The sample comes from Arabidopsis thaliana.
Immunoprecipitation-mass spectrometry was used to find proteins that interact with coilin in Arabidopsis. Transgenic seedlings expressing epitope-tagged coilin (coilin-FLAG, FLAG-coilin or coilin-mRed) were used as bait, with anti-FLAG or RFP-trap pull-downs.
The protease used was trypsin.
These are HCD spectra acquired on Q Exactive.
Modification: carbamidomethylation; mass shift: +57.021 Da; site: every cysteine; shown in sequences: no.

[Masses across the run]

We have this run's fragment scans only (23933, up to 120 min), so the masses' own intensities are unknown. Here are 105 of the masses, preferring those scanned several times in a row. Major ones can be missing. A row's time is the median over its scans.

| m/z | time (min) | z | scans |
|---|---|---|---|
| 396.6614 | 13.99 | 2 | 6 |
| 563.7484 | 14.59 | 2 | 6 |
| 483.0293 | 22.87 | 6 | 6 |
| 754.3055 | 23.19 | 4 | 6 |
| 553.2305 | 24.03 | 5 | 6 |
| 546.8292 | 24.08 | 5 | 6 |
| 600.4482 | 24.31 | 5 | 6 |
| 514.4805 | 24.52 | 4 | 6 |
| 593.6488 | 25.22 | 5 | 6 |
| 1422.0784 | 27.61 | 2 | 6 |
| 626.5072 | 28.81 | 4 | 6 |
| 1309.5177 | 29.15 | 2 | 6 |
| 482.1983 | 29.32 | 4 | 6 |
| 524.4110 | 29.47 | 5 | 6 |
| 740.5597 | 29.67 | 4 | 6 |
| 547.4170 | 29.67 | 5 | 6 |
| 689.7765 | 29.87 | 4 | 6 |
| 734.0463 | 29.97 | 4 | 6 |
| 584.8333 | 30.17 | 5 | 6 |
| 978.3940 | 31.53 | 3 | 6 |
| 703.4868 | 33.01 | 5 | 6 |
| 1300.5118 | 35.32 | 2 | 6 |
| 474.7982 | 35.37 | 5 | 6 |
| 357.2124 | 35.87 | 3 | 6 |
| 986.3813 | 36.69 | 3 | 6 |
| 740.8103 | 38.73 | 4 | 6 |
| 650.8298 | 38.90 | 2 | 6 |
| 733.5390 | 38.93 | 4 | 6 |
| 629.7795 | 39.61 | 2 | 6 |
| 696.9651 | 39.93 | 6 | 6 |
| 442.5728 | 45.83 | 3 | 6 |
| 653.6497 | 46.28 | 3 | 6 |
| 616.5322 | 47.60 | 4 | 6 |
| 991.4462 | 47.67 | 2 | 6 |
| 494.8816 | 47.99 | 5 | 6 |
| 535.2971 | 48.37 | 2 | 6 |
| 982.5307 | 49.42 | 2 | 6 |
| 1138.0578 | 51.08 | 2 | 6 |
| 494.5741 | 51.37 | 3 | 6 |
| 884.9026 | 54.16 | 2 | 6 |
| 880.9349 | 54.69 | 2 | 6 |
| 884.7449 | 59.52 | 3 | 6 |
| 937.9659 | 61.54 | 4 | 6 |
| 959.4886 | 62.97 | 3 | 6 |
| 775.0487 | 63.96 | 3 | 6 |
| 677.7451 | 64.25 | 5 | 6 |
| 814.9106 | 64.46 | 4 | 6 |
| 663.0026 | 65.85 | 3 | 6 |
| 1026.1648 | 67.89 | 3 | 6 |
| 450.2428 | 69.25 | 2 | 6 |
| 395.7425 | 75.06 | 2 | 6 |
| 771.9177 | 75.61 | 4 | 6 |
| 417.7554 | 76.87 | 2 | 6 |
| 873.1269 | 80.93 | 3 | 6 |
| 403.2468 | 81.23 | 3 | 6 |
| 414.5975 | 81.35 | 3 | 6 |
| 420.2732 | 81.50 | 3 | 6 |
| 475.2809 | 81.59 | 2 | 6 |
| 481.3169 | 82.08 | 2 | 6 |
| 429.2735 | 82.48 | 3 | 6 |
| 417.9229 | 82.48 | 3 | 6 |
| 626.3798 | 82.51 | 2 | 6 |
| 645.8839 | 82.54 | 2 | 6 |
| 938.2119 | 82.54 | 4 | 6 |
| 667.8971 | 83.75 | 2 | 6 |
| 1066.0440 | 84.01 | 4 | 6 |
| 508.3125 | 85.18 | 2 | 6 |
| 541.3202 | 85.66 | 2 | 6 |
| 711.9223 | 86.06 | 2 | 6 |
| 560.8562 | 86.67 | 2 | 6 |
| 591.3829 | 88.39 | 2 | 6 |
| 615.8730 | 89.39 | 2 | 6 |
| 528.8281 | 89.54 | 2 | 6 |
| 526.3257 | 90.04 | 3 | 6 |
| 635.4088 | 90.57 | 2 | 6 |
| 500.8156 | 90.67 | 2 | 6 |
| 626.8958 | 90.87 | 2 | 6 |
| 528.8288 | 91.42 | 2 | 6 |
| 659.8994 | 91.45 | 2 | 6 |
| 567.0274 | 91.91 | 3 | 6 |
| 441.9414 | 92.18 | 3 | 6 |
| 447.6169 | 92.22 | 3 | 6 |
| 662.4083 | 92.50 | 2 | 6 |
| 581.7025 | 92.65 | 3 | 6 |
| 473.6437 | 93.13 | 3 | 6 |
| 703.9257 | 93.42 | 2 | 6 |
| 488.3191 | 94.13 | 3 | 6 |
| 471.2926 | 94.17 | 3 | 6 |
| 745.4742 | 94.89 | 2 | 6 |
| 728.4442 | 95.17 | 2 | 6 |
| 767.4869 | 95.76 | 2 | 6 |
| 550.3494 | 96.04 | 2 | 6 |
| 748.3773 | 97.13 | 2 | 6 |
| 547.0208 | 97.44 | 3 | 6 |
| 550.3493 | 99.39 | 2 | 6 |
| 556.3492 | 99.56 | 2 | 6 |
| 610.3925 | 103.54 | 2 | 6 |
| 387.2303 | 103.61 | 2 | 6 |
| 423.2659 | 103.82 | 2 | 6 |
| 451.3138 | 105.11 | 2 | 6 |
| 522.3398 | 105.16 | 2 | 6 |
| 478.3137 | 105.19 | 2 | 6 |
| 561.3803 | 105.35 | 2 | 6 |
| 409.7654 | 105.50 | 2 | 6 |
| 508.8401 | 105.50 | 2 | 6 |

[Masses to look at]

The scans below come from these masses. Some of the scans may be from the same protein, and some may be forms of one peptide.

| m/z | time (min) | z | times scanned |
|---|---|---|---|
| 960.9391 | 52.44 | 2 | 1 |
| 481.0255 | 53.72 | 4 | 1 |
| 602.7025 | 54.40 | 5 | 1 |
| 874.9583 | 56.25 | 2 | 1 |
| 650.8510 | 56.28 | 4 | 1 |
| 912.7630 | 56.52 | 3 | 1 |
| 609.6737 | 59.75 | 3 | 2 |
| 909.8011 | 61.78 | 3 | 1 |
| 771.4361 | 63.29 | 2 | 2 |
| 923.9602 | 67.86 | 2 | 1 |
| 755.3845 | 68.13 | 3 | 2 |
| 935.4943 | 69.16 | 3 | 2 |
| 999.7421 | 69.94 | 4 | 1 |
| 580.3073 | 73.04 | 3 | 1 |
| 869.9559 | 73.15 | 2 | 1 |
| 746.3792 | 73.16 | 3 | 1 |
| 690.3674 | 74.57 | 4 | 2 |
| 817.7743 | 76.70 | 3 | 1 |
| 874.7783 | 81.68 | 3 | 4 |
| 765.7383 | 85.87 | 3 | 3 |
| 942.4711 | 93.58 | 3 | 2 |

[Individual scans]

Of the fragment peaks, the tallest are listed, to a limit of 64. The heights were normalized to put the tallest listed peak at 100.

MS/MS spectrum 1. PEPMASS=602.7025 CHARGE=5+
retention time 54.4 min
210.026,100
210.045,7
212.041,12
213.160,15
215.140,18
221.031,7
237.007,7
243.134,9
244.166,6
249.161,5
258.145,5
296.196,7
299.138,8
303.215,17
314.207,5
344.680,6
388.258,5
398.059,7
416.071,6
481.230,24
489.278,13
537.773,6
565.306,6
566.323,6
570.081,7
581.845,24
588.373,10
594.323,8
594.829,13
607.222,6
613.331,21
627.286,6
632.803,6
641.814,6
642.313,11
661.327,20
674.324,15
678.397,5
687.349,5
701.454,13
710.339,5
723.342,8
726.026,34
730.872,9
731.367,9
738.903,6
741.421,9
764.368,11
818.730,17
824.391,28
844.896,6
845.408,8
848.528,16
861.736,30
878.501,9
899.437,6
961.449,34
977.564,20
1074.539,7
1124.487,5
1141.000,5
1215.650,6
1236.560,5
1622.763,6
Best match: IVTIEYDPNRNAYICLIHYGDGEKR 99%
Assignments: 303.215 y2; 489.278 y4; 661.327 y6; 824.391 y7; 961.449 y8; 481.230 y8++; 1074.539 y9; 537.773 y9++; 594.323 y10++; 674.324 y11++; 730.872 y12++; 726.026 y18+++; 764.368 y19+++; 818.730 y20+++; 861.736 y21+++; 899.437 y22+++; 213.160 b2; 314.207 b3; 296.196 b3-H2O; 731.367 y12++ isotope

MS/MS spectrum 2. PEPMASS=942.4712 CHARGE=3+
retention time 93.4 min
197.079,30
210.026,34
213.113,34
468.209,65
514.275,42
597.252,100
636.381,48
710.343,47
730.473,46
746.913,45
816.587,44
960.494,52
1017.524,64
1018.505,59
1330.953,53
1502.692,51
Best match: Q[-17.0265]LGADEIVQVTTNLEDVGSEVEQIQK 20%; QLGADEIVQVTTN[-17.0265]LEDVGSEVEQIQK 10%; anything else 70%
Assignments for the leading candidate: 960.494 y8; 1017.524 y9; 468.209 b5; 597.252 b6; 710.343 b7

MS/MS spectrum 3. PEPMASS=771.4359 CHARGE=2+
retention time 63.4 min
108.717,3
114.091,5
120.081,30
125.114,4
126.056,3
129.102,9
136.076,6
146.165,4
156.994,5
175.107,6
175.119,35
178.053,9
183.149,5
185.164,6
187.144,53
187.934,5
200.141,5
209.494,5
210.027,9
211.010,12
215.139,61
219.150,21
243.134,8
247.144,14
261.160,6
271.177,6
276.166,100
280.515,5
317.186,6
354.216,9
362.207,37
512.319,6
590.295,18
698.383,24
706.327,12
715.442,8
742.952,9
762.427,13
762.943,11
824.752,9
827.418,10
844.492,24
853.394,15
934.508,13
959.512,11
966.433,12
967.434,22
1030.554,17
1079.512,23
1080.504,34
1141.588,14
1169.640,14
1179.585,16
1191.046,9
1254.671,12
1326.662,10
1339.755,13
Best match: [+42.0106]-VTIRADEISNIIR 99%
Assignments: 175.119 y1; 715.442 y6; 844.492 y7; 959.512 y8; 1030.554 y9; 243.134 b2; 512.319 b4; 698.383 b6; 827.418 b7; 1141.588 b10; 1254.671 b11; 271.177 y2-NH3; 114.091 a1; 215.139 a2; 762.427 p-H2O++

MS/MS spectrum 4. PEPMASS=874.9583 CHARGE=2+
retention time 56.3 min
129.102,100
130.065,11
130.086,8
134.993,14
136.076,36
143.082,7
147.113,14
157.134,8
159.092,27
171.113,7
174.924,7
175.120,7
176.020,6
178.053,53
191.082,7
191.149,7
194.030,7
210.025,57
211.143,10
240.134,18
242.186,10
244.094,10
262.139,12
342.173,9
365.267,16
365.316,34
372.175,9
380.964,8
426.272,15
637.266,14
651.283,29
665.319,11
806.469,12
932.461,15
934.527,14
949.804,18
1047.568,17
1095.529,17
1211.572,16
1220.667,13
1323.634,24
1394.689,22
Best match: [+42.0106]-ALKALDYDTLNENVK 90%
Assignments: 147.113 y1; 1095.529 y9; 1323.634 y11; 1394.689 y12; 426.272 b4; 932.461 b8; 129.102 y1-H2O; 130.086 y1-NH3; 136.076 immonium Y

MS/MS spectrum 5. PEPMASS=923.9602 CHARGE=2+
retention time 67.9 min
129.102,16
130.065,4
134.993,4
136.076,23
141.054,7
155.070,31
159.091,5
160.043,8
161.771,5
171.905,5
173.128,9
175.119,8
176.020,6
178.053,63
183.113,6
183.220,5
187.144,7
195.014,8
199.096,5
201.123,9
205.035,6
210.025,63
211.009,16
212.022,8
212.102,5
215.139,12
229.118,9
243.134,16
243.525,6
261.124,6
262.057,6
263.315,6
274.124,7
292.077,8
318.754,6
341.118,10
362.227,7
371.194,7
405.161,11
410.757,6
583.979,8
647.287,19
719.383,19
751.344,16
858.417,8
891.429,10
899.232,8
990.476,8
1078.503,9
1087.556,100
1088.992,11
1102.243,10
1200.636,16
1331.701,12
Best match: IEICMLPVGDGITICR 90%
Assignments: 175.119 y1; 719.383 y6; 891.429 y8; 1087.556 y10; 1200.636 y11; 243.134 b2; 647.287 b5; 858.417 y15-H2O++; 215.139 a2; 405.161 ICM internal

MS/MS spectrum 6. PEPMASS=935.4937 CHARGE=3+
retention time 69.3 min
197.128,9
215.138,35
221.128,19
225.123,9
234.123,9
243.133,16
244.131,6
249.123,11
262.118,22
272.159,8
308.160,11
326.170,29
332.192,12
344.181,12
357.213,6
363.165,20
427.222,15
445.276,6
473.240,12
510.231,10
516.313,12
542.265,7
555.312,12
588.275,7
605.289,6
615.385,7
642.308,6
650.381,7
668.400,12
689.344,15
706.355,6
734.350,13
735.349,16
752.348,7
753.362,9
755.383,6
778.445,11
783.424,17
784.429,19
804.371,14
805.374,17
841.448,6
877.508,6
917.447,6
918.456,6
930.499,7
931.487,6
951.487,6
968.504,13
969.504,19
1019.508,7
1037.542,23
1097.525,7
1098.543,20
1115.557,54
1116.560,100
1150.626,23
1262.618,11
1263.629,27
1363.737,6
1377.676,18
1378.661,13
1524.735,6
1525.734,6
Best match: TAVATDTILNQQGQNVICVYVAIGQK 90%
Assignments: 332.192 y3; 445.276 y4; 516.313 y5; 615.385 y6; 778.445 y7; 877.508 y8; 1037.542 y9; 1150.626 y10; 1363.737 y12; 272.159 b3; 642.308 b7-H2O
Likely interfering peptide: EITFNFPTIDKLDGQE (2+, m/z 933.96): 243.133 b2; 344.181 b3; 605.289 b5; 689.344 y6; 804.371 y7; 1115.557 y10; 1262.618 y11

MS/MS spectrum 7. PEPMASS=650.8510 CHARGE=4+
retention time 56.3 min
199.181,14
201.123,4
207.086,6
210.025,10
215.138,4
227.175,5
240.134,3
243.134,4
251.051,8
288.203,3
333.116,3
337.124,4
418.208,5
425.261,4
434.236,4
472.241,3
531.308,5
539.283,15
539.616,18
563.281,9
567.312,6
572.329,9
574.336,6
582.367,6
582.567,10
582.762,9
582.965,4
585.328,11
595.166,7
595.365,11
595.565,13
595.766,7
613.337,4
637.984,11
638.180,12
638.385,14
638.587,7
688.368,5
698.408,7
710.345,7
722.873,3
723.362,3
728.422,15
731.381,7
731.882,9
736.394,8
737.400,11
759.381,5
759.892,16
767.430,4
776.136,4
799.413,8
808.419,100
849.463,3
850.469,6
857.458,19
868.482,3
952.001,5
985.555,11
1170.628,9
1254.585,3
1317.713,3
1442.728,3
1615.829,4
Best match: LLEATGISTVPGSGFGQKEGVFHLR 99%
Assignments: 288.203 y2; 425.261 y3; 572.329 y4; 728.422 y6; 857.458 y7; 1170.628 y10; 1317.713 y11; 731.381 y13++; 759.892 y14++; 808.419 y15++; 539.283 y15+++; 952.001 y18++; 227.175 b2; 585.328 b6; 698.408 b7; 985.555 b10; 1615.829 b17; 722.873 y13-NH3++; 799.413 y15-H2O++; 567.312 b6-H2O; 767.430 b8-H2O; 868.482 b9-H2O; 199.181 a2; 201.123 IS internal; 215.138 LE-CO internal; 243.134 LE internal; 539.616 y15+++ isotope; 731.882 y13++ isotope

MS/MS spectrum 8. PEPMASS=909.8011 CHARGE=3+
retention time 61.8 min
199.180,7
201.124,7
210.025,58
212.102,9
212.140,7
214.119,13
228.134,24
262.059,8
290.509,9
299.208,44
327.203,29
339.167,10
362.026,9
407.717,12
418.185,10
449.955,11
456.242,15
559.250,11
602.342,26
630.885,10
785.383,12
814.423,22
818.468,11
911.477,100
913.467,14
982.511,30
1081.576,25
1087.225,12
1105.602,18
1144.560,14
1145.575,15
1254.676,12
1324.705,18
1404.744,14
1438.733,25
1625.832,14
Best match: IGGVIGYDNTLWNGSVVAPPDAPMRK 90%
Assignments: 602.342 y5; 814.423 y7; 407.717 y7++; 911.477 y8; 456.242 y8++; 982.511 y9; 1081.576 y10; 1324.705 y13; 1144.560 y21++; 228.134 b3; 327.203 b4; 299.208 a4; 214.119 GGV internal

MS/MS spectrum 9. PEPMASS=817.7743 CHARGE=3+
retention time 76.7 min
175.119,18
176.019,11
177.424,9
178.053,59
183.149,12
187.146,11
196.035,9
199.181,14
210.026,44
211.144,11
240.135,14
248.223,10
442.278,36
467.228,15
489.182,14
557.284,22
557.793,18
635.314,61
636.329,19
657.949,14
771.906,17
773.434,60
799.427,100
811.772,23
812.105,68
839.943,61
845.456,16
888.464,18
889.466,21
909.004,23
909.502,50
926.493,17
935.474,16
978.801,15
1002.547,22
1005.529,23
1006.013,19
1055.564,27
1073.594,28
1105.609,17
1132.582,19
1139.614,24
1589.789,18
Best match: RSVYEPLQTGLIAIDSMIPIGR and a sodium ion in place of a proton (+21.982 Da), position not fixed by the fragments 40%; anything else 60%
Assignments: 175.119 y1; 442.278 y4; 773.434 y7; 909.004 y17++; 635.314 b5; 845.456 b7; 839.943 b15++; 1005.529 b18++; 557.284 b10-H2O++; 811.772 p-H2O+++; 812.105 p-NH3+++; 909.502 y17++ isotope

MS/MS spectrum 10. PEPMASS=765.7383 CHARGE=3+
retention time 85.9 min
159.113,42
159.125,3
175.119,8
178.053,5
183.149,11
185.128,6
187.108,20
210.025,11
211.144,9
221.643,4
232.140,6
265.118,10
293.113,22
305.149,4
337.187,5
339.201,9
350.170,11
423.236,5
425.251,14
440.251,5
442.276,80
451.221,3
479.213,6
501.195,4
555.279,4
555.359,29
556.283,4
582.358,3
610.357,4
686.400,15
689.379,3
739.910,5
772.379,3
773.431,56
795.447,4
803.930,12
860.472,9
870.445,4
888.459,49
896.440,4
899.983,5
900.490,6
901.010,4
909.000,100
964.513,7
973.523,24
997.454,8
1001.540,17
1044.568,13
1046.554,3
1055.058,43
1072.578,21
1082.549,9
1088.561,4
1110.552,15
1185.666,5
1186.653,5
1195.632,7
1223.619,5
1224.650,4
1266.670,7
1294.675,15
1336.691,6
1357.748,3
Best match: no confident match

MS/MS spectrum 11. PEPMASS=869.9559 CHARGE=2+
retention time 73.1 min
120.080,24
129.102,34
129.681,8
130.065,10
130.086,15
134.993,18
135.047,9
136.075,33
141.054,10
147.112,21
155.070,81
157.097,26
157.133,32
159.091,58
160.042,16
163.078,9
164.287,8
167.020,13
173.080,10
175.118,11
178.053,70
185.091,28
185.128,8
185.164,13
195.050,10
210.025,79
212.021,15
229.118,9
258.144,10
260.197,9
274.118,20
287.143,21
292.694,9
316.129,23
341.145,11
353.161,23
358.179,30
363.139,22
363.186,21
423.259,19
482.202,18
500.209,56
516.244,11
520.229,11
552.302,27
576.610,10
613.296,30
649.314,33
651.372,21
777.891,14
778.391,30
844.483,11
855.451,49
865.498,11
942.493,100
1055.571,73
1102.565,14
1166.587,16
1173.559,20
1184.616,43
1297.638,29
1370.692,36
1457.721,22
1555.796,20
Best match: AIPSWELSGFVEYIK 99%
Assignments: 147.112 y1; 260.197 y2; 423.259 y3; 552.302 y4; 651.372 y5; 855.451 y7; 942.493 y8; 1055.571 y9; 1184.616 y10; 1370.692 y11; 1457.721 y12; 777.891 y13++; 185.128 b2; 129.102 y1-H2O; 130.086 y1-NH3; 1166.587 y10-H2O; 157.133 a2; 258.144 LSG internal; 500.209 PSWE internal; 516.244 SWEL internal; 613.296 PSWEL internal; 120.080 immonium F; 136.075 immonium Y; 159.091 immonium W

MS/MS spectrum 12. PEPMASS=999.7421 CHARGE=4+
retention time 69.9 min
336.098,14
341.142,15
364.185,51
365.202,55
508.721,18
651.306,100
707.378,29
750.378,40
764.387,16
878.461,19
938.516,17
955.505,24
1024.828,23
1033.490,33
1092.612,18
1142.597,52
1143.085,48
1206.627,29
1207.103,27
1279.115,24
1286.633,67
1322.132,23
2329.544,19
Best match: TYVLSFAVGDANNACQGSMVVEAFAGKDTLKVPYESR as its M+1 isotope 85%; anything else 15%
Assignments: 651.306 y5; 750.378 y6; 878.461 y7; 1092.612 y9; 955.505 y17++; 1142.597 y21++; 1206.627 y22++; 1286.633 y23++; 1322.132 y24++; 364.185 b3; 938.516 b9; 764.387 b7-H2O

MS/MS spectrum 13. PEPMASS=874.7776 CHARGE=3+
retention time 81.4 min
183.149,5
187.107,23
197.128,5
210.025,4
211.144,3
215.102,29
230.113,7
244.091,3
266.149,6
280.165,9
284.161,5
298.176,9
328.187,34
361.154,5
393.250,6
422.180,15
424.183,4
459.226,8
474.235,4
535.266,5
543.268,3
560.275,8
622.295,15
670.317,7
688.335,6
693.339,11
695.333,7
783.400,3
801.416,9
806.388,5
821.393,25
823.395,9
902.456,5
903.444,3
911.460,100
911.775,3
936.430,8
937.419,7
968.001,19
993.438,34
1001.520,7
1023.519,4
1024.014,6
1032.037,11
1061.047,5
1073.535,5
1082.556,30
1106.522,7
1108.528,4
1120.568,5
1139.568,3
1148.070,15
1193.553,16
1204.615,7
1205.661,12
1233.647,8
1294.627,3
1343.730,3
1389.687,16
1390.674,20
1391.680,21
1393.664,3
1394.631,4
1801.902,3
Best match: VDIMEVGFPGSSEEELETIKTIAK 55%; anything else 45%
Assignments: 1082.556 y20++; 1148.070 y21++; 1204.615 y22++; 215.102 b2; 328.187 b3; 459.226 b4; 1073.535 y20-H2O++; 1139.568 y21-NH3++; 187.107 a2

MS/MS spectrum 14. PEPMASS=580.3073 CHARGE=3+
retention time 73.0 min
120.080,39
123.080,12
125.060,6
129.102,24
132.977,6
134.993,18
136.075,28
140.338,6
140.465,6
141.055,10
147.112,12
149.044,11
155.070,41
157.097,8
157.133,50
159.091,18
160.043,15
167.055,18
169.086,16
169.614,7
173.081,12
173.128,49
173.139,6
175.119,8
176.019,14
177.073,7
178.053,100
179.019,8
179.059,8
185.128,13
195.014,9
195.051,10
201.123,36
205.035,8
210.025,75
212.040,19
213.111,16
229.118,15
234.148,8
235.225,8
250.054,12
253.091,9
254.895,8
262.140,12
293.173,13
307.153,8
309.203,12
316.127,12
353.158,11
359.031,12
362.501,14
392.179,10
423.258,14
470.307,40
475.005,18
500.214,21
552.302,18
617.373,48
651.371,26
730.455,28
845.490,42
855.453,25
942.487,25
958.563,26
The same neutral mass as scan 11, in a different charge state and at about the same time. The peaks in common include scan 11's b2, y1, y3, y4, y5, y7 and y8.
Best match: AIPSWELSGFVEYIK 99%
Assignments: 147.112 y1; 423.258 y3; 552.302 y4; 651.371 y5; 855.453 y7; 942.487 y8; 185.128 b2; 129.102 y1-H2O; 157.133 a2; 392.179 VEY internal; 500.214 PSWE internal; 120.080 immonium F; 136.075 immonium Y; 159.091 immonium W

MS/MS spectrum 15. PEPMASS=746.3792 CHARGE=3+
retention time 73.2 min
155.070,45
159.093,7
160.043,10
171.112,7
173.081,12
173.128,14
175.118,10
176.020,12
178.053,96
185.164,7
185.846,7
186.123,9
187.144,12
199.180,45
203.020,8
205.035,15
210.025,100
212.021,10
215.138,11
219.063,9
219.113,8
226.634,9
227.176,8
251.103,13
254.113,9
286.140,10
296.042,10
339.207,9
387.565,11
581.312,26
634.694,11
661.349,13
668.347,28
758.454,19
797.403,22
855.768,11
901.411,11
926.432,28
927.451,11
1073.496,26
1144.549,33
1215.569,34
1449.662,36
Best match: LIGLDYLSFAAFEESPATHR 99%
Assignments: 175.118 y1; 581.312 y5; 668.347 y6; 926.432 y8; 1073.496 y9; 1144.549 y10; 1215.569 y11; 1449.662 y13; 227.176 b2; 199.180 a2; 286.140 GLD internal

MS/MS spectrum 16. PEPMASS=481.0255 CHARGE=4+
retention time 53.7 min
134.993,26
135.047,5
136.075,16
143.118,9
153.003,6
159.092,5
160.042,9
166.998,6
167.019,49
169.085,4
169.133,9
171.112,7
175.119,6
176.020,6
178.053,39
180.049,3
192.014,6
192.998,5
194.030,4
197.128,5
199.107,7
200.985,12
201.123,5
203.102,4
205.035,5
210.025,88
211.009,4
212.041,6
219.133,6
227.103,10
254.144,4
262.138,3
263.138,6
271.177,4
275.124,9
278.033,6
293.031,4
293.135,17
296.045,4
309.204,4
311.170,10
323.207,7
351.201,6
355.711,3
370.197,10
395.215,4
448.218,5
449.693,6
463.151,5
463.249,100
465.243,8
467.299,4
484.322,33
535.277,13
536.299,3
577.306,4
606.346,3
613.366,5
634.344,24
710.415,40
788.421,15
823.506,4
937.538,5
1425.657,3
Best match: HHLFVPGPVNIPEPVIR 99%
Assignments: 175.119 y1; 484.322 y4; 613.366 y5; 710.415 y6; 355.711 y6++; 823.506 y7; 937.538 y8; 275.124 b2; 535.277 b4; 634.344 b5; 788.421 b7; 271.177 y2-NH3; 467.299 y4-NH3; 370.197 b3-H2O; 606.346 a5; 311.170 PVN internal; 351.201 VPGP internal; 465.243 PGPVN internal

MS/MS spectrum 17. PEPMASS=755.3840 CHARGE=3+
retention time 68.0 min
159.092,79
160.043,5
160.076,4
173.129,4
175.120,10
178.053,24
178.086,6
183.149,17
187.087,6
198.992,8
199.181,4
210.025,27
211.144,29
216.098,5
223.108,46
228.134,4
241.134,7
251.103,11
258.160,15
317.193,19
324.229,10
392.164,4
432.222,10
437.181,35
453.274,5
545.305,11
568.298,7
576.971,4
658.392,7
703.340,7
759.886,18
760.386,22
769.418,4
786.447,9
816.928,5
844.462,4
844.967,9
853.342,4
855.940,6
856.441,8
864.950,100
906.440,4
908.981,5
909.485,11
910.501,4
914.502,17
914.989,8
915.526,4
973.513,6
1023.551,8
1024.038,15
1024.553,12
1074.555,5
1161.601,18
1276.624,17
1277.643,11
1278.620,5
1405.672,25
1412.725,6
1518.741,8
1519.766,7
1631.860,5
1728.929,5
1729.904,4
Best match: SYWVPLIEDSCKQILDAAR 99%
Assignments: 175.120 y1; 317.193 y3; 432.222 y4; 545.305 y5; 658.392 y6; 786.447 y7; 1074.555 y9; 1161.601 y10; 1276.624 y11; 1405.672 y12; 703.340 y12++; 1518.741 y13; 759.886 y13++; 1631.860 y14; 1728.929 y15; 864.950 y15++; 914.502 y16++; 251.103 b2; 437.181 b3; 769.418 y7-NH3; 855.940 y15-H2O++; 856.441 y15-NH3++; 223.108 a2; 183.149 PL-CO internal; 211.144 PL internal; 324.229 PLI internal; 453.274 PLIE internal; 568.298 PLIED internal; 159.092 immonium W; 760.386 y13++ isotope

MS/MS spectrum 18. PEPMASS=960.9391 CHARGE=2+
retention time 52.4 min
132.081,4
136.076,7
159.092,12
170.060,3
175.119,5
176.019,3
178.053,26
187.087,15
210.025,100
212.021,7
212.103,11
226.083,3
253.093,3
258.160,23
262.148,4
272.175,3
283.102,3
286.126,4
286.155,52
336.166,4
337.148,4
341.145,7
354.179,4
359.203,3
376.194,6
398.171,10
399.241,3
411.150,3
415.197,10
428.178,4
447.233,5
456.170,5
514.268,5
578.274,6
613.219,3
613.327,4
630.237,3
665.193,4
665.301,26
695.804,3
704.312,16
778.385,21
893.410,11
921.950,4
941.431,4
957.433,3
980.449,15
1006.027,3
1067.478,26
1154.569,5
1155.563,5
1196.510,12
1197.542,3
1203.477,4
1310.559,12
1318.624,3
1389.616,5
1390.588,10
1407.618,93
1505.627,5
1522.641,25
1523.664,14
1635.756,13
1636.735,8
Best match: VWLDPNESSDISMANSR 99%
Assignments: 175.119 y1; 262.148 y2; 376.194 y3; 447.233 y4; 578.274 y5; 665.301 y6; 778.385 y7; 893.410 y8; 980.449 y9; 1067.478 y10; 1196.510 y11; 1310.559 y12; 1407.618 y13; 704.312 y13++; 1522.641 y14; 1635.756 y15; 286.155 b2; 399.241 b3; 514.268 b4; 941.431 b8; 1389.616 y13-H2O; 1390.588 y13-NH3; 695.804 y13-NH3++; 1505.627 y14-NH3; 258.160 a2; 212.103 PN internal; 341.145 PNE internal; 415.197 WLD internal; 428.178 PNES internal; 456.170 DPNE internal; 630.237 PNESSD internal; 159.092 immonium W

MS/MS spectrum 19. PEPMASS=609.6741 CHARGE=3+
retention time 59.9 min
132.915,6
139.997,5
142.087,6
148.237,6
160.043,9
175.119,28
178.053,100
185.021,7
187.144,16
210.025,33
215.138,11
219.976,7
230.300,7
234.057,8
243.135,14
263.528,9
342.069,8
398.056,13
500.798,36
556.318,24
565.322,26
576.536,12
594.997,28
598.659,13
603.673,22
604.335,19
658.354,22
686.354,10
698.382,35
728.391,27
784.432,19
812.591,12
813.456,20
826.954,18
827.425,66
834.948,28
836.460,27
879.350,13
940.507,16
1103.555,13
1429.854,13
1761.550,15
Relative to scan 3, this peptide measures about 285.14 Da heavier. Shared peaks include scan 3's b2, b6, b7 and y1.
Best match: [+42.0106]-VTIRADEISNIIRER 99%
Assignments: 175.119 y1; 500.798 y8++; 565.322 y9++; 658.354 y11++; 142.087 b1; 243.135 b2; 698.382 b6; 827.425 b7; 940.507 b8; 826.954 b14++; 556.318 y4-NH3; 784.432 y13-NH3++; 834.948 y14-NH3++; 215.138 a2; 603.673 p-H2O+++

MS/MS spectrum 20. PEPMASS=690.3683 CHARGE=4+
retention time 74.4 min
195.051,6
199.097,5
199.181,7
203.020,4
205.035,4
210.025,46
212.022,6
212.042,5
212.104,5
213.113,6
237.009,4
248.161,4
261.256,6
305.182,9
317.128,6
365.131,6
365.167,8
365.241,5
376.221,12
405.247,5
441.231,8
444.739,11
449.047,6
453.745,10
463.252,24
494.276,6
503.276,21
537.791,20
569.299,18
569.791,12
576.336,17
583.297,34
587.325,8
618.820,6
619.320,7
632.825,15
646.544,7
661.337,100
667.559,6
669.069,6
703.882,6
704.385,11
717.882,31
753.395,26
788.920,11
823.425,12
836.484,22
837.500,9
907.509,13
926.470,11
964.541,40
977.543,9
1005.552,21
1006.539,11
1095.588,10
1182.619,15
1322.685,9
Best match: HIRPDVSTVCVGLAASMGAFLLSAGTK 90%
Assignments: 248.161 y2; 305.182 y3; 376.221 y4; 463.252 y5; 576.336 y6; 836.484 y8; 907.509 y9; 964.541 y10; 1095.588 y11; 1182.619 y12; 619.320 b5; 453.745 b8++; 1005.552 b9; 503.276 b9++; 583.297 b10++; 632.825 b11++; 661.337 b12++; 441.231 b12+++; 717.882 b13++; 753.395 b14++; 788.920 b15++; 926.470 b18++; 618.820 y13-NH3++; 444.739 b8-H2O++; 494.276 b9-H2O++; 823.425 b16-H2O++; 317.128 CVG internal

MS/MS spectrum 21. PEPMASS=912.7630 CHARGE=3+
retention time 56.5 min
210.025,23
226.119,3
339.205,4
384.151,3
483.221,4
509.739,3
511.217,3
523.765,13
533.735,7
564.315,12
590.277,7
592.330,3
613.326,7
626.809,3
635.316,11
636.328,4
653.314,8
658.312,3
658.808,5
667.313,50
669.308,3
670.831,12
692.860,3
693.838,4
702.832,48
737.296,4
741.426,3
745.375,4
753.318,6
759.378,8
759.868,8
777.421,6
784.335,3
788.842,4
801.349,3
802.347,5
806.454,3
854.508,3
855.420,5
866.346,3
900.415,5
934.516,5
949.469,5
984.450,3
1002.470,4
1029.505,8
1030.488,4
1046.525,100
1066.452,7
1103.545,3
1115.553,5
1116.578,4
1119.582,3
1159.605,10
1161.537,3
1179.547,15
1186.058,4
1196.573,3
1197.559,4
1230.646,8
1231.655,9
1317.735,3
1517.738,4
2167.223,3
Best match: none found

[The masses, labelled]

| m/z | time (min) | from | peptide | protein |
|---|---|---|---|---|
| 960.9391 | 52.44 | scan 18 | VWLDPNESSDISMANSR | RPL19A |
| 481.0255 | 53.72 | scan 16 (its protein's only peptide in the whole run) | HHLFVPGPVNIPEPVIR | AGT1 (rests on one peptide) |
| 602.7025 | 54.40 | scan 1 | IVTIEYDPNRNAYICLIHYGDGEKR | rpl2-A |
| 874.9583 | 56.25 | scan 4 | [+42.0106]-ALKALDYDTLNENVK | GGAT1 |
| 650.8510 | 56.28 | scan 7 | LLEATGISTVPGSGFGQKEGVFHLR | GGAT1 (or a close relative) |
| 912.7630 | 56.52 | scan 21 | unassigned | - |
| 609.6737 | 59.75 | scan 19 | [+42.0106]-VTIRADEISNIIRER | atpA |
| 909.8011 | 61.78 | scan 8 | IGGVIGYDNTLWNGSVVAPPDAPMRK | CCOAOMT1 |
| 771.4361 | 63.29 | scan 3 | [+42.0106]-VTIRADEISNIIR | atpA |
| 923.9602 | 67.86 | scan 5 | IEICMLPVGDGITICR | CCOAOMT1 |
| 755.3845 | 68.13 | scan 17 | SYWVPLIEDSCKQILDAAR | RPS10 |
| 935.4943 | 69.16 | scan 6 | TAVATDTILNQQGQNVICVYVAIGQK | atpA |
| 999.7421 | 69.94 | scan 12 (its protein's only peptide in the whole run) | TYVLSFAVGDANNACQGSMVVEAFAGKDTLKVPYESR as its M+1 isotope | At5g11420 (rests on one peptide) |
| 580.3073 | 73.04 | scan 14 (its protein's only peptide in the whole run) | AIPSWELSGFVEYIK | At5g11420 (rests on one peptide) |
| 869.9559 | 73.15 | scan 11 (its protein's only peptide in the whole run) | AIPSWELSGFVEYIK | At5g11420 (rests on one peptide) |
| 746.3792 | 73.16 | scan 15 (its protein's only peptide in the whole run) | LIGLDYLSFAAFEESPATHR | CYCLASE1 (rests on one peptide) |
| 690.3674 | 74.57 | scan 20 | HIRPDVSTVCVGLAASMGAFLLSAGTK | CLPP5 |
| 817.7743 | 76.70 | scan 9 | RSVYEPLQTGLIAIDSMIPIGR plus a sodium ion in place of a proton (+21.982 Da), site not determined (only a guess) | atpA, if the peptide is right |
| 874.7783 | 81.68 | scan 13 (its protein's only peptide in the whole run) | VDIMEVGFPGSSEEELETIKTIAK (uncertain) | MAM1, if the peptide is right (rests on one peptide) |
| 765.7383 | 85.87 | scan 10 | unassigned | - |
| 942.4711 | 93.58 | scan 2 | Q[-17.0265]LGADEIVQVTTNLEDVGSEVEQIQK (only a guess) | SDH, if the peptide is right |

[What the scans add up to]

- Scans 3, 6 and 19: 3 peptides of ATP synthase subunit alpha, chloroplastic (atpA, P56757). These scans cover residues 2-16 and 177-202 of its 507 residues. Scan 9 may belong here too.
- Scans 4 and 7: 2 peptides of Glutamate--glyoxylate aminotransferase 1 (GGAT1, Q9LR30). These scans cover residues 2-16 and 420-444 of its 481 residues. 1 of the peptides could also come from a close relative.
- Scans 5 and 8: 2 peptides of Caffeoyl-CoA O-methyltransferase 1 (CCOAOMT1, O49499). These scans cover residues 194-219 and 241-256 of its 259 residues.
- Scans 11, 12 and 14: 2 peptides of BIIDXI-like protein At5g11420 (At5g11420, Q9LYE7). These scans cover residues 52-66 and 276-312 of its 366 residues.